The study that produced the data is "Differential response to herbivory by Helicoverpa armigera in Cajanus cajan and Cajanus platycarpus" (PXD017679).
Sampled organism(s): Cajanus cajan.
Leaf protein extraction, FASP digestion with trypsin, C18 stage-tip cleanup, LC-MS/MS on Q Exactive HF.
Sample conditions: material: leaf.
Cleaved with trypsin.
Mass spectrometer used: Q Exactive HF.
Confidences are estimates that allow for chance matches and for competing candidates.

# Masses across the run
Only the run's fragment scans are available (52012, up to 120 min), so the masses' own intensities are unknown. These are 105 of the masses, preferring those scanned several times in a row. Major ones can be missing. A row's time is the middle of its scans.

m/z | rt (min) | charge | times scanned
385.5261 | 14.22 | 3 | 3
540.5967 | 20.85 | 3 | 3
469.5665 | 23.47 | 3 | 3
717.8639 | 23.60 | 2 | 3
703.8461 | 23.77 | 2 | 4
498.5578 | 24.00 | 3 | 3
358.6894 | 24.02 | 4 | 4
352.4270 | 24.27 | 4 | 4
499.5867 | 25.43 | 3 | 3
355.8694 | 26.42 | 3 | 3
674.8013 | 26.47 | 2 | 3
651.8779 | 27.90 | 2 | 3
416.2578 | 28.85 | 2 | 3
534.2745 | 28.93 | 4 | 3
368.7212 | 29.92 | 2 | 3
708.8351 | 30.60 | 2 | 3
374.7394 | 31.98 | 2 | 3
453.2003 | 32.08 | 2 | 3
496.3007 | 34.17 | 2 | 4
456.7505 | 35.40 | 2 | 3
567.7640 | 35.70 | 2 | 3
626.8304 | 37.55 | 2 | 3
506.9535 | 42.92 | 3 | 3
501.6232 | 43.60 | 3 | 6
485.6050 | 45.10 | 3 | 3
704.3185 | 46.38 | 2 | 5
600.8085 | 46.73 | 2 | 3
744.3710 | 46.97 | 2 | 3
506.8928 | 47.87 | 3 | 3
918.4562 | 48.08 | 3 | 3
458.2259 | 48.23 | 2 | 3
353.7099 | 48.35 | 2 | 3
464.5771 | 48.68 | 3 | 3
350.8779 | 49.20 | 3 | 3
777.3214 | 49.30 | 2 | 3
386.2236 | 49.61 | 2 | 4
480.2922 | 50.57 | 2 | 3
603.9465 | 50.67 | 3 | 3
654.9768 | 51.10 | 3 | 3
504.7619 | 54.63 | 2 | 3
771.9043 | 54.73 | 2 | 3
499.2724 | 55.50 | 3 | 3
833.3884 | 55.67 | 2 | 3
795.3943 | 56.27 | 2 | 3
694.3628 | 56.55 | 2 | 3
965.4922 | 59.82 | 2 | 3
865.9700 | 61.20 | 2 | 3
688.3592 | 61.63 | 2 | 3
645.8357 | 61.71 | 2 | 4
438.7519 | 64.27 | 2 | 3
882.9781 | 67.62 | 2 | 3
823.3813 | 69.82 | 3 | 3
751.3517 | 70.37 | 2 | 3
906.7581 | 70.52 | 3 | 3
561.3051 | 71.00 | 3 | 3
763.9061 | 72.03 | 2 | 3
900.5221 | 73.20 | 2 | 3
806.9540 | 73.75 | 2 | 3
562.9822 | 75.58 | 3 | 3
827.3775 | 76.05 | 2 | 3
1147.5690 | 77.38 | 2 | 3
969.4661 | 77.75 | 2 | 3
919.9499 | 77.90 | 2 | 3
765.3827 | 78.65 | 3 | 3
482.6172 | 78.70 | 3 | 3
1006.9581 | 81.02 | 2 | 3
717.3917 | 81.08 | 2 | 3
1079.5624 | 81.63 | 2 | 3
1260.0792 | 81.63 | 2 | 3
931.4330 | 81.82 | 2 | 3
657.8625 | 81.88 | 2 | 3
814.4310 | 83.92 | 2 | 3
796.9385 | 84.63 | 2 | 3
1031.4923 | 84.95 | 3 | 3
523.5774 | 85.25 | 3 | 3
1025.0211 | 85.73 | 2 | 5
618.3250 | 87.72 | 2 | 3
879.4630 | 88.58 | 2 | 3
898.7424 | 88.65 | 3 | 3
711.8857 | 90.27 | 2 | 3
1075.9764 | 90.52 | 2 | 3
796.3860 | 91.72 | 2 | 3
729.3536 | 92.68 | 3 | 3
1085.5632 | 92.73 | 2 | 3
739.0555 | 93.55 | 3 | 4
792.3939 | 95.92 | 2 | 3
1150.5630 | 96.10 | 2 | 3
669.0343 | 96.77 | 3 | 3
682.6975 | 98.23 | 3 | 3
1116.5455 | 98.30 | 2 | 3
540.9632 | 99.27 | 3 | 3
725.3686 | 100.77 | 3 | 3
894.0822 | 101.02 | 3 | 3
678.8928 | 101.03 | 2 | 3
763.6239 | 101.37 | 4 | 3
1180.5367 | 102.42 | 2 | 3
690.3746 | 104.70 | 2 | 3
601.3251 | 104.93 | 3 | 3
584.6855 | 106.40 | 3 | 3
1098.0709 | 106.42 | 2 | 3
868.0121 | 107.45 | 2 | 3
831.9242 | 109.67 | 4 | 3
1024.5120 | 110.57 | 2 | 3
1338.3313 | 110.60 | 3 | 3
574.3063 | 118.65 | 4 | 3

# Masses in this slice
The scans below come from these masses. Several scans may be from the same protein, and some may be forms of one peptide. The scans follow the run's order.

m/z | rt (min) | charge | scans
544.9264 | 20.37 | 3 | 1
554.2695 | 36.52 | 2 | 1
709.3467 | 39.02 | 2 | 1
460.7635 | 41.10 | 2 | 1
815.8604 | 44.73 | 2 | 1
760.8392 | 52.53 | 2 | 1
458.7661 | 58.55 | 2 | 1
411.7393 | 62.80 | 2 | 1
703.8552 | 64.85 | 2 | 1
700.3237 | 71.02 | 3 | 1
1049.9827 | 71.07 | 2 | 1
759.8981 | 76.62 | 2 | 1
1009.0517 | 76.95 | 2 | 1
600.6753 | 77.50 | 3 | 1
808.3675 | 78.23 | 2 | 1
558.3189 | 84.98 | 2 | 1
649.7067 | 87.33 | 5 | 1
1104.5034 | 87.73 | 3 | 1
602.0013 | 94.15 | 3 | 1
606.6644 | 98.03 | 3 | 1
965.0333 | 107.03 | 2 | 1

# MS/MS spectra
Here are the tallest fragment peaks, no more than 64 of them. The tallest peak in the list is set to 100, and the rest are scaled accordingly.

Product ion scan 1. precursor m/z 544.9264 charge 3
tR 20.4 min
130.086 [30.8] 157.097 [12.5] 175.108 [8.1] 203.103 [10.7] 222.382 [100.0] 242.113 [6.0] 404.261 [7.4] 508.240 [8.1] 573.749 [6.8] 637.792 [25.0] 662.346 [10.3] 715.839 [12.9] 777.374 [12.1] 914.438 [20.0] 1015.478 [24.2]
Identified fragments:
ion	m/z
y3 +TRK	404.26
y5 +EE	662.35
y6 +D	777.37
y7 +H	914.44
y8 +T	1015.48
y8++	508.24
y10++ +MQ	637.79
y12++ +GV	715.84
b2 +TT	203.10
y1-NH3	130.09
b3-H2O	242.11
a2	175.11
int(GV)	157.10
Possible sequences:
  TTGVMQTHDEETRK: confident, 99%
Protein: Phospholipase D (KK1_012940, A0A151THY0)

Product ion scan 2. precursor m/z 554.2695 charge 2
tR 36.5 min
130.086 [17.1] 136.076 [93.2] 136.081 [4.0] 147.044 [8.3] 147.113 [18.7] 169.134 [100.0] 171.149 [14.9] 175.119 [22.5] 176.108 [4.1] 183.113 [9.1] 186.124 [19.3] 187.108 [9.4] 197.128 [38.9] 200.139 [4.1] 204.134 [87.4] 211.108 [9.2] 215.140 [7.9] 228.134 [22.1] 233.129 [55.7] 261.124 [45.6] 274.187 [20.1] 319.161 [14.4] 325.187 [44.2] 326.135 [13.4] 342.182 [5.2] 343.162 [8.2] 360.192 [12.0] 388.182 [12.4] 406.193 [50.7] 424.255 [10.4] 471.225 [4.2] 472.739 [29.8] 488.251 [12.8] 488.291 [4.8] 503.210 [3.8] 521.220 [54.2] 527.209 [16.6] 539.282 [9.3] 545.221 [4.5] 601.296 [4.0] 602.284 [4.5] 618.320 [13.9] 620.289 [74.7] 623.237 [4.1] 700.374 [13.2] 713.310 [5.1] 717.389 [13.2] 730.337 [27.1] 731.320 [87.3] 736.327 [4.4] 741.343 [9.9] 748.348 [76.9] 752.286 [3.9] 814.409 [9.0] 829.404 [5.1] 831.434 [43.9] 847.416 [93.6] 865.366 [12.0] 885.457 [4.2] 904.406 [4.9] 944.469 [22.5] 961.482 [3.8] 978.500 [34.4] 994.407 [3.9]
Identified fragments:
ion	m/z
y1 +K	147.11
y2 +G	204.13
y3 +D	319.16
y4 +S	406.19
y5 +D	521.22
y6 +V	620.29
y7 +Q	748.35
y8 +V	847.42
y9 +P	944.47
y9++	472.74
b2 +YP	261.12
b3 +V	360.19
b4 +Q	488.25
b8	904.41
y1-NH3	130.09
y2-H2O	186.12
y2-NH3	187.11
y4-H2O	388.18
y5-H2O	503.21
y6-H2O	602.28
y7-H2O	730.34
y7-NH3	731.32
y8-H2O	829.40
b3-H2O	342.18
b4-NH3	471.23
a2	233.13
int(PV-CO)	169.13
int(PV)	197.13
int(VQ-CO)	200.14
int(VQ)	228.13
int(PVQ)	325.19
int(QVD)	343.16
int(PVQV)	424.26
int(PVQVD)	539.28
immonium Y	136.08
Possible sequences:
  YPVQVDSDGK: confident, 99%
Protein: Phospholipase D (KK1_012940, A0A151THY0)
Likely co-fragmented peptide: KFNVNTEVR (2+, m/z 553.80): y1 175.12, y2 274.19, y5 618.32, y6 717.39, y7 831.43, y8 978.50

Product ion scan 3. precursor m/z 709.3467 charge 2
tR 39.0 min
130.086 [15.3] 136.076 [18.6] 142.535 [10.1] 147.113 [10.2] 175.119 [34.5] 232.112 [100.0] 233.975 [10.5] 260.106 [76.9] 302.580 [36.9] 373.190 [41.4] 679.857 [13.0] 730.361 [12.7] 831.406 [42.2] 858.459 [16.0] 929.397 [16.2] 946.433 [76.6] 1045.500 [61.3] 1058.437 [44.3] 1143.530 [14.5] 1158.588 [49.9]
Identified fragments:
ion	m/z
y1 +R	175.12
y7	730.36
y8 +T	831.41
y9 +D	946.43
y10 +V	1045.50
y11 +I	1158.59
b2 +C(cam)V	260.11
b3 +I	373.19
a2	232.11
Possible sequences:
  C(cam)VIVDTQAAGNNR: confident, 99%
Protein: Phospholipase D (KK1_012940, A0A151THY0)

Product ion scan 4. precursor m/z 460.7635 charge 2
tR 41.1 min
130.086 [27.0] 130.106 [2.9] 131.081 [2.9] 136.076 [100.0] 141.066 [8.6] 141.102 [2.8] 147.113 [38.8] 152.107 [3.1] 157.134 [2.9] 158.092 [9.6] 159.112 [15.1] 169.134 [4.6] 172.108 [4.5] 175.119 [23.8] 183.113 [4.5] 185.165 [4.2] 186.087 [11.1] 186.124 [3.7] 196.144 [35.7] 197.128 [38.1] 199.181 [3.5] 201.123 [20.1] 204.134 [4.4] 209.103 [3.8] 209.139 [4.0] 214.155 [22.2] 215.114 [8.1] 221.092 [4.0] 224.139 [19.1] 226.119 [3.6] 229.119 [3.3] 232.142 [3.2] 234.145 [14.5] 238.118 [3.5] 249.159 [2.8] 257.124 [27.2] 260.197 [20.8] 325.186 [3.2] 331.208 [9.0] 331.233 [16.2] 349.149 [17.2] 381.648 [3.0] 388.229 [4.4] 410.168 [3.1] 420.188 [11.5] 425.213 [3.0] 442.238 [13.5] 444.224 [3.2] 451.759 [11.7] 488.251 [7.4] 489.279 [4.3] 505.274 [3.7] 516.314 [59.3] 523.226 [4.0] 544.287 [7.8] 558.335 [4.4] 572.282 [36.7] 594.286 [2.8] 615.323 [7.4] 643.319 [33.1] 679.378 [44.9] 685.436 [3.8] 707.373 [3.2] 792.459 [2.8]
Identified fragments:
ion	m/z
y1 +K	147.11
y2 +L	260.20
y3 +A	331.23
y5 +GQ	516.31
y6 +Y	679.38
y7 +L	792.46
y1-NH3	130.09
b2-H2O	224.14
b4-H2O	444.22
b5-H2O	572.28
b6-H2O	643.32
a2	214.16
p-H2O++	451.76
int(GQ-CO)	158.09
int(GQ)	186.09
int(YG)	221.09
int(GQA)	257.12
int(YGQ)	349.15
int(YGQA)	420.19
immonium Y	136.08
Possible sequences:
  QLYGQALK: probable, 95%
Protein: Nucleolysin TIAR (KK1_041553, A0A151R3U3)

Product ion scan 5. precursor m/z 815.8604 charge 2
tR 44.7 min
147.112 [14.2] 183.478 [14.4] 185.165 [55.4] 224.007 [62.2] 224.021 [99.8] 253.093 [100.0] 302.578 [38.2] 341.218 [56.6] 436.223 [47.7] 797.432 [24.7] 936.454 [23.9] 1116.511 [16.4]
Identified fragments:
ion	m/z
y1 +K	147.11
y4 +MTG	436.22
y9	936.45
b2 +DH	253.09
Possible sequences:
  DHQDAQSAINDMTGK: probable, 90%
Protein: Nucleolysin TIAR (KK1_041553, A0A151R3U3)

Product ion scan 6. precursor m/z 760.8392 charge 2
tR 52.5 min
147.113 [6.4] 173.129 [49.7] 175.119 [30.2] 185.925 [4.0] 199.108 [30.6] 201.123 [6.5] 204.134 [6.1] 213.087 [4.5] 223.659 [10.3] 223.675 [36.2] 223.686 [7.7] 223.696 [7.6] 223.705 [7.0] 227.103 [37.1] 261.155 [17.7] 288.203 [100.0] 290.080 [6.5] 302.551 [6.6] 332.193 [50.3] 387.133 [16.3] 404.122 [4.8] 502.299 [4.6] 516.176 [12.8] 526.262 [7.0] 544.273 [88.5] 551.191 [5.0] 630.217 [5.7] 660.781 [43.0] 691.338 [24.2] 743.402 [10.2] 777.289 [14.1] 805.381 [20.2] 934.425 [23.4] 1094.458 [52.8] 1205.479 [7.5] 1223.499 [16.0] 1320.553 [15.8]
Identified fragments:
ion	m/z
y1 +K	147.11
y2 +G	204.13
y3 +G	261.16
y4 +A	332.19
y6 +PD	544.27
y7 +F	691.34
y8 +N	805.38
y9 +E	934.43
y10 +C(cam)	1094.46
y11 +E	1223.50
y12 +P	1320.55
y12++	660.78
b2 +SL	201.12
y6-H2O	526.26
y11-H2O	1205.48
a2	173.13
int(PE-CO)	199.11
int(PD)	213.09
int(PE)	227.10
int(EC(cam))	290.08
int(PEC(cam))	387.13
int(C(cam)EN)	404.12
int(PEC(cam)E)	516.18
int(C(cam)ENF)	551.19
int(PEC(cam)EN)	630.22
int(PEC(cam)ENF)	777.29
Possible sequences:
  SLPEC(cam)ENFPDAGGK: confident, 99%
Protein: Phospholipase D (KK1_012940, A0A151THY0)

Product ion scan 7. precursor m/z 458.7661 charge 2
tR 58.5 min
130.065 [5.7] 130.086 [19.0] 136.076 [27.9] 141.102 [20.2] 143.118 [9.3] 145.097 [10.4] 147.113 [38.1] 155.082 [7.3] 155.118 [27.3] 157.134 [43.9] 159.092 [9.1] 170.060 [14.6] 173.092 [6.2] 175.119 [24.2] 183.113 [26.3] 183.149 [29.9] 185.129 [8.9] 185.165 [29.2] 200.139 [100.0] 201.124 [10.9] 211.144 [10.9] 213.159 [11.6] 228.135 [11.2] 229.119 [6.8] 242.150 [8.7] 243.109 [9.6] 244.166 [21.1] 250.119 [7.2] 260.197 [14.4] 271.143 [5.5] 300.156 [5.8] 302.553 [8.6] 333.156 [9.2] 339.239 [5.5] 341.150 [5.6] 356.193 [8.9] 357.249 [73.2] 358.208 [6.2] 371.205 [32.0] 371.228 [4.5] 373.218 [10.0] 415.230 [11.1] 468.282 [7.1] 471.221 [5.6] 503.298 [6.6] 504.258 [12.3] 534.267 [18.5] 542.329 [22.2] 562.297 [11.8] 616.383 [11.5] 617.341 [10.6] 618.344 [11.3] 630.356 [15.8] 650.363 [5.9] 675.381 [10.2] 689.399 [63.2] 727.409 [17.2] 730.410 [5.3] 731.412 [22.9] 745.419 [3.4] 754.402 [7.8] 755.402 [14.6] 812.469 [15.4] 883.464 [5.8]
Identified fragments:
ion	m/z
y1 +K	147.11
y2 +I	260.20
y3 +P	357.25
y5 +GQ	542.33
y6 +F	689.40
b2 +NI	228.14
y1-NH3	130.09
y3-H2O	339.24
y4-NH3	468.28
a2	200.14
int(FGQ)	333.16
Possible sequences:
  NIFGQPIK: likely, 80%
  something unlisted: unlikely, 20%
Protein: a variant or close relative of Nucleolysin TIAR (KK1_041553, A0A151R3U3), if the peptide is right
Likely co-fragmented peptide: LVNYQHLMPTR (3+, m/z 457.91): y1 175.12, b2 213.16, y3 373.22, y4 504.26, y5 617.34, y6 754.40

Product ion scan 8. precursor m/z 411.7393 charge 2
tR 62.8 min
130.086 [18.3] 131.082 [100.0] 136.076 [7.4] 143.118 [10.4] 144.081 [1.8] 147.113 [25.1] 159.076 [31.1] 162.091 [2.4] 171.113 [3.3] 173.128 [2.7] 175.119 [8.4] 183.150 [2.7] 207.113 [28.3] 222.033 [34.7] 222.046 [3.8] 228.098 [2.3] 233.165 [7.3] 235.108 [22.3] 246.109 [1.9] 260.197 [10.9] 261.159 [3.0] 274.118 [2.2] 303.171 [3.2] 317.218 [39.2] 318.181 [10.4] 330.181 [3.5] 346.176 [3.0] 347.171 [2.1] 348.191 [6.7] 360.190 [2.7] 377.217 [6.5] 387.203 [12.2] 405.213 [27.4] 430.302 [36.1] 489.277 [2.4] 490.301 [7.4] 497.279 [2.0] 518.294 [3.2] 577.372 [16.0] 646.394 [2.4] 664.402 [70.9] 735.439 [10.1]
Identified fragments:
ion	m/z
y1 +K	147.11
y2 +I	260.20
y3 +G	317.22
y4 +L	430.30
y5 +F	577.37
y6 +S	664.40
y7 +A	735.44
b2 +SA	159.08
b3 +S	246.11
y1-NH3	130.09
y6-H2O	646.39
b3-H2O	228.10
a2	131.08
int(LG-CO)	143.12
int(LG)	171.11
int(SF-CO)	207.11
int(FL-CO)	233.17
int(SF)	235.11
int(FL)	261.16
int(FLG)	318.18
int(SFL-H2O)	330.18
int(SFL)	348.19
int(SFLG)	405.21
Possible sequences:
  SASFLGIK: confident, 99%
Protein: protein disulfide-isomerase (KK1_045683, A0A151QT09)

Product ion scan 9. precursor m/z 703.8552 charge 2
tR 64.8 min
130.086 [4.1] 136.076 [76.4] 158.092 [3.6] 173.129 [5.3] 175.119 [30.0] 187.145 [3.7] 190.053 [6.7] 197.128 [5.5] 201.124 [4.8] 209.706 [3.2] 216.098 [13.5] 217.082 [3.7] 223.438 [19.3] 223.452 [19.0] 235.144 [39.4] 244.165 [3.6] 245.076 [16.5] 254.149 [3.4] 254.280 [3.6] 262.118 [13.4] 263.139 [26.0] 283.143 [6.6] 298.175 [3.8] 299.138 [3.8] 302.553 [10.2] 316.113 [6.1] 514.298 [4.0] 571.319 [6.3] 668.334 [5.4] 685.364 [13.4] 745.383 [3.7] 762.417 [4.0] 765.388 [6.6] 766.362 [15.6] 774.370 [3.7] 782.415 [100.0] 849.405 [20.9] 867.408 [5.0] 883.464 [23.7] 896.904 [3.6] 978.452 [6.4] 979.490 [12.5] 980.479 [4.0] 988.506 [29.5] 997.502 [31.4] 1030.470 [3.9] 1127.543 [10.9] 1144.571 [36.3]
Identified fragments:
ion	m/z
y1 +R	175.12
y4 +PLE	514.30
y5 +G	571.32
y6 +N	685.36
y7 +P	782.42
y8 +T	883.46
y9 +N	997.50
y10 +F	1144.57
b2 +VY	263.14
y1-NH3	158.09
y6-NH3	668.33
y7-NH3	765.39
y9-H2O	979.49
y9-NH3	980.48
y10-NH3	1127.54
a2	235.14
int(NT)	216.10
int(FN)	262.12
immonium Y	136.08
Possible sequences:
  VYFNTPNGPLER: confident, 99%
Protein: 1,4-alpha-glucan-branching enzyme (KK1_025919, A0A151SBI9)

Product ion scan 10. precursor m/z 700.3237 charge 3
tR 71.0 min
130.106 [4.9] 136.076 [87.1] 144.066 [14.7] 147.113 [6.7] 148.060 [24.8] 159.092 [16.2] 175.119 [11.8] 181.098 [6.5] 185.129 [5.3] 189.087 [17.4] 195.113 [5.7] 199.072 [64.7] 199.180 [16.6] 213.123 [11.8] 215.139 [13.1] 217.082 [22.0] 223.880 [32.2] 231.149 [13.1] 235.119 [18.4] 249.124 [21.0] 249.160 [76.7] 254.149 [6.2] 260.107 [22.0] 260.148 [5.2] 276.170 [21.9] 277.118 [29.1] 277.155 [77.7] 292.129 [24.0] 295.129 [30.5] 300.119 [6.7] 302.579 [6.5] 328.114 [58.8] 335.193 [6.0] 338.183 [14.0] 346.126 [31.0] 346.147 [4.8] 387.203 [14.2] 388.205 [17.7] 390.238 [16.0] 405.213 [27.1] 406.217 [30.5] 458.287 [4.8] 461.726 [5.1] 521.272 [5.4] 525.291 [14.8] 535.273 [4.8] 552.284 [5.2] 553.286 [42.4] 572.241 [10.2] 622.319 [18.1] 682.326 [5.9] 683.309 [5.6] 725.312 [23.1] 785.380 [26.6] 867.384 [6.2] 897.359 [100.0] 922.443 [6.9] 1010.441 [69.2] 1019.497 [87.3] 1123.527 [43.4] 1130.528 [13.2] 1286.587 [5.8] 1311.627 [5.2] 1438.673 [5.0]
Identified fragments:
ion	m/z
y1 +K	147.11
y3 +ST	335.19
y4 +W	521.27
y5 +T	622.32
y6 +Y	785.38
y7 +H	922.44
y7++	461.73
y8 +P	1019.50
y12	1438.67
b2 +DT	217.08
b3 +E	346.13
y3-H2O++	159.09
y9-NH3	1130.53
y11-H2O++	682.33
b2-H2O	199.07
b3-H2O	328.11
a2	189.09
int(AMG)	260.11
int(GAY)	292.13
immonium Y	136.08
Possible sequences:
  DTEIAMGAYQPHYTWSTK: confident, 99%
Protein: Phospholipase D (KK1_012940, A0A151THY0)

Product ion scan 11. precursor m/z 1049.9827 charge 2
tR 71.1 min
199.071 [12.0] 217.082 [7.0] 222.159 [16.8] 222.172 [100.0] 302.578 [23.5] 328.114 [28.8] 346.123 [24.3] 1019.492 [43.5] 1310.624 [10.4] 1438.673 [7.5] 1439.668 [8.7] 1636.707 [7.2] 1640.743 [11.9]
The same neutral mass as scan 10, at another charge and at about the same time. The peaks in common include scan 10's b2, b3, y8 and y12.
Identified fragments:
ion	m/z
y8	1019.49
y10 +YQ	1310.62
y12 +GA	1438.67
y14 +AM	1640.74
b2 +DT	217.08
b3 +E	346.12
b2-H2O	199.07
b3-H2O	328.11
y12 isotope	1439.67
Possible sequences:
  DTEIAMGAYQPHYTWSTK: probable, 90%
Protein: Phospholipase D (KK1_012940, A0A151THY0)

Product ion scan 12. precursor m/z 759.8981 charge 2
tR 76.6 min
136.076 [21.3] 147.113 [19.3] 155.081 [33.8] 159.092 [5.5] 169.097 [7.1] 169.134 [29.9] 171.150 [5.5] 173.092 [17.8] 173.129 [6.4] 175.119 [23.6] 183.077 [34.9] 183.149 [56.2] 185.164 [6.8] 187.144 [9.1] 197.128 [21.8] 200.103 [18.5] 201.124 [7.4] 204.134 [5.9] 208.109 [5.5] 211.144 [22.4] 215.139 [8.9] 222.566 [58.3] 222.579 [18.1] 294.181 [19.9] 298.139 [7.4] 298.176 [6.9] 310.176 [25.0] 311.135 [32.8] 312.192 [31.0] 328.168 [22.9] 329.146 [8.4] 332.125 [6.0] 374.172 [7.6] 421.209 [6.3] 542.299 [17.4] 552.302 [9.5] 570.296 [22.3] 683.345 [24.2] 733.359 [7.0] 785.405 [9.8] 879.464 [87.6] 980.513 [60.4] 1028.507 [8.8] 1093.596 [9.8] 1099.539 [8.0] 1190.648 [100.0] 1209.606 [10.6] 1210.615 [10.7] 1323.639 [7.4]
Identified fragments:
ion	m/z
y1 +K	147.11
y2 +Y	310.18
y4 +LE	552.30
y5 +M	683.35
y7 +PV	879.46
y8 +T	980.51
y9 +I	1093.60
y10 +P	1190.65
b3 +EAQ	329.15
y3-H2O	421.21
b2-H2O	183.08
b3-H2O	311.14
a2	173.09
int(PV-CO)	169.13
int(PI-CO)	183.15
int(IT-CO)	187.14
int(PV)	197.13
int(AQ)	200.10
int(PI)	211.14
int(IT)	215.14
int(PIT-H2O)	294.18
int(TPV)	298.18
int(PIT)	312.19
int(PVM)	328.17
int(MLE)	374.17
int(PVMLE)	570.30
int(PVMLEY)	733.36
immonium Y	136.08
Possible sequences:
  EAQPITPVMLEYK: confident, 99%
Protein: phosphoserine transaminase (KK1_012853, A0A151THM8)

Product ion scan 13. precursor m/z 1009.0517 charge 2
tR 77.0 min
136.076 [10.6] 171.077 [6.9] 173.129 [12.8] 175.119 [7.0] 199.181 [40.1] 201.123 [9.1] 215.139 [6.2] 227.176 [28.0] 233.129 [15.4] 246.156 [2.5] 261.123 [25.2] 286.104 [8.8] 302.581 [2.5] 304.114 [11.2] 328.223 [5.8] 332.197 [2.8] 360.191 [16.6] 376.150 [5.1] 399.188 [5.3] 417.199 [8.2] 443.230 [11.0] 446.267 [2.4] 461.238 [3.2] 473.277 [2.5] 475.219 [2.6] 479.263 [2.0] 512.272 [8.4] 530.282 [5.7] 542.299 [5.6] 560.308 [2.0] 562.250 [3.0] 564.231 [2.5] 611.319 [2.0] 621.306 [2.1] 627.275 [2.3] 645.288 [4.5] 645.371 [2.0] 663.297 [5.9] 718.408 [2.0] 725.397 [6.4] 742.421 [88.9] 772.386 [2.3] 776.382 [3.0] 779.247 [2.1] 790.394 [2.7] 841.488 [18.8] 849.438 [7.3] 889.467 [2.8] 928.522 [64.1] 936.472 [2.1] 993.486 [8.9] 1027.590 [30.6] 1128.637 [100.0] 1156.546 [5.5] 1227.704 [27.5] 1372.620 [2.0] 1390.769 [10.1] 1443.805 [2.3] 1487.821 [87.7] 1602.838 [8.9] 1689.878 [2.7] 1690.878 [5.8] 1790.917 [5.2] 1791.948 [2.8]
Identified fragments:
ion	m/z
y1 +R	175.12
y2 +A	246.16
y4 +TV	446.27
y6 +QA	645.37
y7 +P	742.42
y8 +V	841.49
y9 +S	928.52
y10 +V	1027.59
y11 +T	1128.64
y12 +V	1227.70
y13 +Y	1390.77
y14 +P	1487.82
y15 +D	1602.84
y16 +S	1689.88
y17 +T	1790.92
b2 +II	227.18
b3 +T	328.22
b5 +SD	530.28
b7 +PY	790.39
b8 +V	889.47
y7-NH3	725.40
b5-H2O	512.27
b7-H2O	772.39
a2	199.18
int(VT-CO)	173.13
int(VT)	201.12
int(IT)	215.14
int(PY-CO)	233.13
int(PY)	261.12
int(TSD-H2O)	286.10
int(TSD)	304.11
int(PYV)	360.19
int(DPY)	376.15
int(ITSD)	417.20
int(PYVT)	461.24
int(DPYV)	475.22
int(PYVTV)	560.31
immonium Y	136.08
Possible sequences:
  IITSDPYVTVSVPQATVAR: confident, 99%
Protein: Phospholipase D (KK1_012940, A0A151THY0)

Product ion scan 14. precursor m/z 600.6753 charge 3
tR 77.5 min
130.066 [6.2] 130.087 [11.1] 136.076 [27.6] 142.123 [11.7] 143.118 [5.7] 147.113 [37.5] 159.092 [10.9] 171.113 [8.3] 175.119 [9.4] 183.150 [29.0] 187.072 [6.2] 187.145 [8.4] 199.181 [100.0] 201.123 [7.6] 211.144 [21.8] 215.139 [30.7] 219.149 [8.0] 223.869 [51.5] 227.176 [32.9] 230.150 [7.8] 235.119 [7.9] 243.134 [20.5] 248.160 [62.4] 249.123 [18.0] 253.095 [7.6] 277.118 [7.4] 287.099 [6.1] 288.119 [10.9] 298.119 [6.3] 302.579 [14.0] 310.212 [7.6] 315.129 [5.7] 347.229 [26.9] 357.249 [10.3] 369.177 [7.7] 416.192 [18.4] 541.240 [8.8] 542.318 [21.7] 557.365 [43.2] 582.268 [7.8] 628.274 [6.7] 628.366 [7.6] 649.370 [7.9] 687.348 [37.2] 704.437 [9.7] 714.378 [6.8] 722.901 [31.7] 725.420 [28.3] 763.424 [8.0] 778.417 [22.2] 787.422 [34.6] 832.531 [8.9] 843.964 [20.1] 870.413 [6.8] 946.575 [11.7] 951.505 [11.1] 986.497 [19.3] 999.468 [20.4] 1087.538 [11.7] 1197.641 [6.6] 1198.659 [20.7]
Identified fragments:
ion	m/z
y1 +K	147.11
y2 +T	248.16
y3 +V	347.23
y5 +PL	557.37
y6 +F	704.44
y7 +K	832.53
y8 +N	946.58
y9++ +H	542.32
y10 +D	1198.66
y11++ +V	649.37
y12++ +F	722.90
y13++ +E	787.42
y14++ +L	843.96
b2 +IL	227.18
y1-NH3	130.09
y2-H2O	230.15
y13-H2O++	778.42
a2	199.18
int(PL-CO)	183.15
int(VT)	201.12
int(PL)	211.14
int(LE-CO)	215.14
int(LE)	243.13
int(EF-CO)	249.12
int(DH)	253.10
int(EF)	277.12
int(PLV)	310.21
Possible sequences:
  ILEFVDHNKFPLVTK: confident, 99%
Protein: protein disulfide-isomerase (KK1_045683, A0A151QT09)

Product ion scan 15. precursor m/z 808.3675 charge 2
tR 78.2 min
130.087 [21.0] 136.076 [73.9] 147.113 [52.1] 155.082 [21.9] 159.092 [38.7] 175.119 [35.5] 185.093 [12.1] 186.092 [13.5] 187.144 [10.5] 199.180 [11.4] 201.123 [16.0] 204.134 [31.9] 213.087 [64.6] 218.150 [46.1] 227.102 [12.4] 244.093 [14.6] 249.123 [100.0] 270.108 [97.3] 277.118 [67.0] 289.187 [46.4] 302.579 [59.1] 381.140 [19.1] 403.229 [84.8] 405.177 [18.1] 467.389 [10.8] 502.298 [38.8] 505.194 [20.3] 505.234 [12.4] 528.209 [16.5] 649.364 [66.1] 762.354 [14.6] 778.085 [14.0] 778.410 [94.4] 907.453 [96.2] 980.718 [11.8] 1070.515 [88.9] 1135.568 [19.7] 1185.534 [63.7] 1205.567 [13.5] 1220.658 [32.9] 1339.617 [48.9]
Identified fragments:
ion	m/z
y1 +K	147.11
y2 +A	218.15
y3 +A	289.19
y4 +N	403.23
y5 +V	502.30
y6 +F	649.36
y7 +E	778.41
y8 +E	907.45
y9 +Y	1070.52
y10 +D	1185.53
y12 +GP	1339.62
b2 +FE	277.12
y1-NH3	130.09
y2-NH3	201.12
b5-H2O	528.21
a2	249.12
int(GP)	155.08
int(PD-CO)	185.09
int(PD)	213.09
int(GPD)	270.11
int(PDYE)	505.19
immonium Y	136.08
Possible sequences:
  FEGPDYEEFVNAAK: confident, 99%
Protein: protein disulfide-isomerase (KK1_045683, A0A151QT09)

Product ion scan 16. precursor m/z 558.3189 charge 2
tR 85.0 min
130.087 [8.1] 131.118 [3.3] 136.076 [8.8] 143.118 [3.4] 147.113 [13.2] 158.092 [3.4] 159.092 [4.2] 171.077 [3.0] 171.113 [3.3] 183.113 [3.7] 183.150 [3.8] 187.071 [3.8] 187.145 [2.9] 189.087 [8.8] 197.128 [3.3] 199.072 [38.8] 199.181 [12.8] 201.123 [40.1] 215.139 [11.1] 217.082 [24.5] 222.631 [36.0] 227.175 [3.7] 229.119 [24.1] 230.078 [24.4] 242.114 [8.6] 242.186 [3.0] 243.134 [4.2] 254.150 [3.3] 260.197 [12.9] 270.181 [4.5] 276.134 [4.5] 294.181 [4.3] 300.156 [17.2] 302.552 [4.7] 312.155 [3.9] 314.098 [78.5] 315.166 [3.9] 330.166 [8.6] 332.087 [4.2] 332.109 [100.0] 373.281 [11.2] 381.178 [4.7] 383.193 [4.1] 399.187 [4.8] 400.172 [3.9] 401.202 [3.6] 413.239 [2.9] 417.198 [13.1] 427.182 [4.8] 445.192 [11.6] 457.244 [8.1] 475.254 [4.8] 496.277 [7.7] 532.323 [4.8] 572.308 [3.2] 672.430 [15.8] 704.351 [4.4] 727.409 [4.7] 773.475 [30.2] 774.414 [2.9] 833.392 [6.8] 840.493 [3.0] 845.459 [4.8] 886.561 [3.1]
Identified fragments:
ion	m/z
y1 +K	147.11
y2 +L	260.20
y3 +L	373.28
y6 +LGE	672.43
y7 +T	773.48
y8 +L	886.56
b3 +GGD	230.08
y1-NH3	130.09
y2-H2O	242.19
Possible sequences:
  GGDLTLGELLK: confident, 99%
Protein: Phospholipase D (KK1_012940, A0A151THY0)

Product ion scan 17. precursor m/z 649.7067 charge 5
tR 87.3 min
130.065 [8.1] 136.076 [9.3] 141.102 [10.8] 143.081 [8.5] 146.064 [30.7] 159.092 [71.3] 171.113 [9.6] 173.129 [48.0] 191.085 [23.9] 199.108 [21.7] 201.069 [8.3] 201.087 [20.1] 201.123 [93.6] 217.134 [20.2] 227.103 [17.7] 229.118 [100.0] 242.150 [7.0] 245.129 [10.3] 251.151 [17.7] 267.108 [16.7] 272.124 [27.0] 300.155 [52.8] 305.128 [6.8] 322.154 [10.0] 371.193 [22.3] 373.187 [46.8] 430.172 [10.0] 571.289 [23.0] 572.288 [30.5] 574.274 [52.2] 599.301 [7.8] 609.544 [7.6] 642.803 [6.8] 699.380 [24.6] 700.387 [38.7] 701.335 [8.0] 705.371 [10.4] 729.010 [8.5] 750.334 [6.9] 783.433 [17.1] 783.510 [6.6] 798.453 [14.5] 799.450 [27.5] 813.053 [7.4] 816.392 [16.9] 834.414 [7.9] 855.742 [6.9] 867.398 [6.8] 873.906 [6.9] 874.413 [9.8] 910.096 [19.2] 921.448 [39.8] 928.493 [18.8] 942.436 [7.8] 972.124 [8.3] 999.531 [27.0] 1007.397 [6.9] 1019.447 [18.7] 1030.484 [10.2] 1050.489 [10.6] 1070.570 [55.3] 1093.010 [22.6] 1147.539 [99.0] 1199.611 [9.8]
Identified fragments: nothing assigned
Possible sequences: unidentified

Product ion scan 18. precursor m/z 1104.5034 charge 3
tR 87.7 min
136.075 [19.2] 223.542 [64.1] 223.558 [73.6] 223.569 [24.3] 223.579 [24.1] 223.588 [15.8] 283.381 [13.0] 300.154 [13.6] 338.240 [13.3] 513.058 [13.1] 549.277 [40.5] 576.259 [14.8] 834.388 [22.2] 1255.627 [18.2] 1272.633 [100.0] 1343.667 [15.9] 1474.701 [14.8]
Identified fragments:
ion	m/z
y4	549.28
y7 +NGN	834.39
y11	1272.63
y12 +A	1343.67
y13 +M	1474.70
b3 +VEA	300.15
immonium Y	136.08
Possible sequences:
  VEASNPNDMTGETGTLGYMAPEVLNGNPYNR: possible, 60%
  something unlisted: possible, 40%
Protein: non-specific serine/threonine protein kinase (KK1_025582, A0A151SCC5), if the peptide is right

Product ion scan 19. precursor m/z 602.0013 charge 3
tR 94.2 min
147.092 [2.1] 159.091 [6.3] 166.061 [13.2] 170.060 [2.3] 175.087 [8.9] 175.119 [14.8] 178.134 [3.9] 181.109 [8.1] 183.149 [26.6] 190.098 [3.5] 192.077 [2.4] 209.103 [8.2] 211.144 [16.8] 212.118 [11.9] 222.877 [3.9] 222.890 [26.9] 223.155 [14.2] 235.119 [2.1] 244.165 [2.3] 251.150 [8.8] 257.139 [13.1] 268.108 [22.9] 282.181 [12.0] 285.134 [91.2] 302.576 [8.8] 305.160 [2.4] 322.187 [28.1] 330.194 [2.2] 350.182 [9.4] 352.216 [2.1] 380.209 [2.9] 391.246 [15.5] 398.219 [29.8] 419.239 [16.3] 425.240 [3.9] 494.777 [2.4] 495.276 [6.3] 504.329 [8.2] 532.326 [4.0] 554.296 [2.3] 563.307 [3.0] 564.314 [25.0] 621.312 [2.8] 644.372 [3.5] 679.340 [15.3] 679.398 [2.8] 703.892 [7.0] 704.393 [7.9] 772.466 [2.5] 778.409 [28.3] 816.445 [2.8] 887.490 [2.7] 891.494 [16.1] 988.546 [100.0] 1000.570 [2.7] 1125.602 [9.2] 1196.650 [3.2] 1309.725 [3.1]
Identified fragments:
ion	m/z
y1 +R	175.12
y2 +F	322.19
y4 +LE	564.31
y5 +D	679.34
y6 +V	778.41
y7 +L	891.49
y8 +P	988.55
y8++	494.78
y9 +H	1125.60
y9++	563.31
y10 +A	1196.65
y11 +L	1309.73
y12++ +P	703.89
b2 +FH	285.13
b3 +I	398.22
b4 +P	495.28
b6 +LA	679.40
b7 +H	816.45
y2-NH3	305.16
y9-H2O++	554.30
b3-H2O	380.21
a2	257.14
int(AH-CO)	181.11
int(IP-CO)	183.15
int(AH)	209.10
int(IP)	211.14
int(HI-CO)	223.16
int(HP)	235.12
int(HI)	251.15
int(PLA)	282.18
int(PLAH)	419.24
int(PLVD)	425.24
y12++ isotope	704.39
Possible sequences:
  FHIPLAHPLVDLEFR: confident, 99%
Protein: Phospholipase D (KK1_012940, A0A151THY0)

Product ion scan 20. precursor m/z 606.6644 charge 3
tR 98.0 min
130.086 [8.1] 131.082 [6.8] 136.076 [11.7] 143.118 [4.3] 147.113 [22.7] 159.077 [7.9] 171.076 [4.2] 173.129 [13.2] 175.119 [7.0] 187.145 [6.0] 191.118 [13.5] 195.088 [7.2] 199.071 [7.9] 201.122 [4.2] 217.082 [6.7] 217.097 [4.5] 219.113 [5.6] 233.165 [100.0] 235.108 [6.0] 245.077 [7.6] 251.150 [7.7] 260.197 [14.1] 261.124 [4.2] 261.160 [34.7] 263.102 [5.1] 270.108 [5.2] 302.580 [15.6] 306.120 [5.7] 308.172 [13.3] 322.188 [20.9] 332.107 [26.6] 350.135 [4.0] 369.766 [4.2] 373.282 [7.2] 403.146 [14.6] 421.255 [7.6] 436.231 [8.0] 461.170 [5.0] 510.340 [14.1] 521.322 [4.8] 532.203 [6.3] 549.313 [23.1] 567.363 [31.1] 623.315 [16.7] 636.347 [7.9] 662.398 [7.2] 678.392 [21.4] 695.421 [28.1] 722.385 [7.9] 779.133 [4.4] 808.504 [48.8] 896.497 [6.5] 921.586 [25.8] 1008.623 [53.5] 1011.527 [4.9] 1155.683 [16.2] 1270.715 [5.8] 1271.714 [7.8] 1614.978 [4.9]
Identified fragments:
ion	m/z
y1 +K	147.11
y2 +L	260.20
y3 +L	373.28
y3++	187.15
y4 +H	510.34
y5 +G	567.36
y6 +Q	695.42
y7 +L	808.50
y8 +L	921.59
y9 +S	1008.62
y10 +F	1155.68
y11 +D	1270.72
b2 +LF	261.16
y1-NH3	130.09
y6-NH3	678.39
a2	233.17
int(AS-CO)	131.08
int(AS)	159.08
int(SL-CO)	173.13
int(FA-CO)	191.12
int(GH)	195.09
int(SE-H2O)	199.07
int(SL)	201.12
int(SE)	217.08
int(FS-H2O)	217.10
int(FA)	219.11
int(FS)	235.11
int(ED)	245.08
int(HL)	251.15
int(DF)	263.10
int(GHL)	308.17
int(SED)	332.11
int(DFS)	350.14
int(ASED)	403.15
int(GHLL)	421.26
int(LQGH)	436.23
y11 isotope	1271.71
Possible sequences:
  LFASEDFSLLQGHLLK: confident, 99%
Protein: Phospholipase D (KK1_012940, A0A151THY0)

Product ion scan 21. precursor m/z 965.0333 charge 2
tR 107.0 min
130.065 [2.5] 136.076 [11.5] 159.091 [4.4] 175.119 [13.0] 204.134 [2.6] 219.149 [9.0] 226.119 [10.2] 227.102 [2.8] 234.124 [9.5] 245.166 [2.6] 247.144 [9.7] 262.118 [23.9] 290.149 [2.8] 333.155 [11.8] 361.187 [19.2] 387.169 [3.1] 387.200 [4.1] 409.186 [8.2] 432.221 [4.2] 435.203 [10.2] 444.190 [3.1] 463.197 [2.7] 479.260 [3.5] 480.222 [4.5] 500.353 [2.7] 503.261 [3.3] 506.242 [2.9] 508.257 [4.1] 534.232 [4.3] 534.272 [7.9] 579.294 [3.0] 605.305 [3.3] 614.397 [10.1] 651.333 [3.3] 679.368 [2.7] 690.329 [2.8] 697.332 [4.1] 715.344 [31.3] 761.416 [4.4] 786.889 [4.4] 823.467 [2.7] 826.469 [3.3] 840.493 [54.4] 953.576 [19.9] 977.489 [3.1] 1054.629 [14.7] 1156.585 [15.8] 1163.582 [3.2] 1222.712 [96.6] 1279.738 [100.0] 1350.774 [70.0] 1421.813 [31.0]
Identified fragments:
ion	m/z
y1 +R	175.12
y4 +VLL	500.35
y5 +N	614.40
y7 +PE	840.49
y8 +L	953.58
y9 +T	1054.63
y11 +PA	1222.71
y12 +G	1279.74
y13 +A	1350.77
y14 +A	1421.81
b2 +VF	247.14
b3 +N	361.19
b4 +F	508.26
b5 +A	579.29
y7-NH3	823.47
b7-NH3	690.33
a2	219.15
int(AGP)	226.12
int(PE)	227.10
int(FN-CO)	234.12
int(FN)	262.12
int(FAA)	290.15
int(NFA)	333.16
int(FNF)	409.19
int(FNFA)	480.22
Possible sequences:
  VFNFAAGPATLPENVLLR: confident, 99%
Protein: phosphoserine transaminase (KK1_012853, A0A151THM8)

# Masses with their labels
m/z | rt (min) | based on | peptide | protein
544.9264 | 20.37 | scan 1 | TTGVMQTHDEETRK | Phospholipase D (A0A151THY0)
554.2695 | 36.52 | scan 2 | YPVQVDSDGK | Phospholipase D (A0A151THY0)
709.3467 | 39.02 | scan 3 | C(cam)VIVDTQAAGNNR | Phospholipase D (A0A151THY0)
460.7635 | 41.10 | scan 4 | QLYGQALK | Nucleolysin TIAR (A0A151R3U3)
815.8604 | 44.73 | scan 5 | DHQDAQSAINDMTGK | Nucleolysin TIAR (A0A151R3U3)
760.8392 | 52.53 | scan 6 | SLPEC(cam)ENFPDAGGK | Phospholipase D (A0A151THY0)
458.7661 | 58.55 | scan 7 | NIFGQPIK (uncertain) | a variant or close relative of Nucleolysin TIAR (A0A151R3U3), if the peptide is right
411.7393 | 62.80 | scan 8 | SASFLGIK | protein disulfide-isomerase (A0A151QT09)
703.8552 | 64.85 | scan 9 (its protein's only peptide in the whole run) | VYFNTPNGPLER | 1,4-alpha-glucan-branching enzyme (A0A151SBI9) (rests on one peptide)
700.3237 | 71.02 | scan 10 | DTEIAMGAYQPHYTWSTK | Phospholipase D (A0A151THY0)
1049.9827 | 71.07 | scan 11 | DTEIAMGAYQPHYTWSTK | Phospholipase D (A0A151THY0)
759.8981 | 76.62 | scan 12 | EAQPITPVMLEYK | phosphoserine transaminase (A0A151THM8)
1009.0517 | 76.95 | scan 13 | IITSDPYVTVSVPQATVAR | Phospholipase D (A0A151THY0)
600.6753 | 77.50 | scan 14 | ILEFVDHNKFPLVTK | protein disulfide-isomerase (A0A151QT09)
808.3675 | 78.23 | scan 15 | FEGPDYEEFVNAAK | protein disulfide-isomerase (A0A151QT09)
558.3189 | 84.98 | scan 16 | GGDLTLGELLK | Phospholipase D (A0A151THY0)
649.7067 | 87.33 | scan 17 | unknown | -
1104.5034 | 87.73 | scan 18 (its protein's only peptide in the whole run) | VEASNPNDMTGETGTLGYMAPEVLNGNPYNR (uncertain) | non-specific serine/threonine protein kinase (A0A151SCC5), if the peptide is right (rests on one peptide)
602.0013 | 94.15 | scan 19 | FHIPLAHPLVDLEFR | Phospholipase D (A0A151THY0)
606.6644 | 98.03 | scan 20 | LFASEDFSLLQGHLLK | Phospholipase D (A0A151THY0)
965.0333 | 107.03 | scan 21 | VFNFAAGPATLPENVLLR | phosphoserine transaminase (A0A151THM8)

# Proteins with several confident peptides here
- Scans 1, 2, 3, 6, 10, 11, 13, 16, 19 and 20: 9 peptides of Phospholipase D (KK1_012940, A0A151THY0). These scans cover residues 71-89, 105-119, 279-289, 316-329, 378-390, 749-766, 815-840 and 843-856 of its 871 residues.
- Scans 4 and 5: 2 peptides of Nucleolysin TIAR (KK1_041553, A0A151R3U3). These scans cover residues 116-123 and 190-204 of its 434 residues. Scan 7 may belong here too.
- Scans 8, 14 and 15: 3 peptides of protein disulfide-isomerase (KK1_045683, A0A151QT09). These scans cover residues 132-139, 203-216 and 268-282 of its 524 residues.
- Scans 12 and 21: 2 peptides of phosphoserine transaminase (KK1_012853, A0A151THM8). These scans cover residues 29-46 and 198-210 of its 292 residues.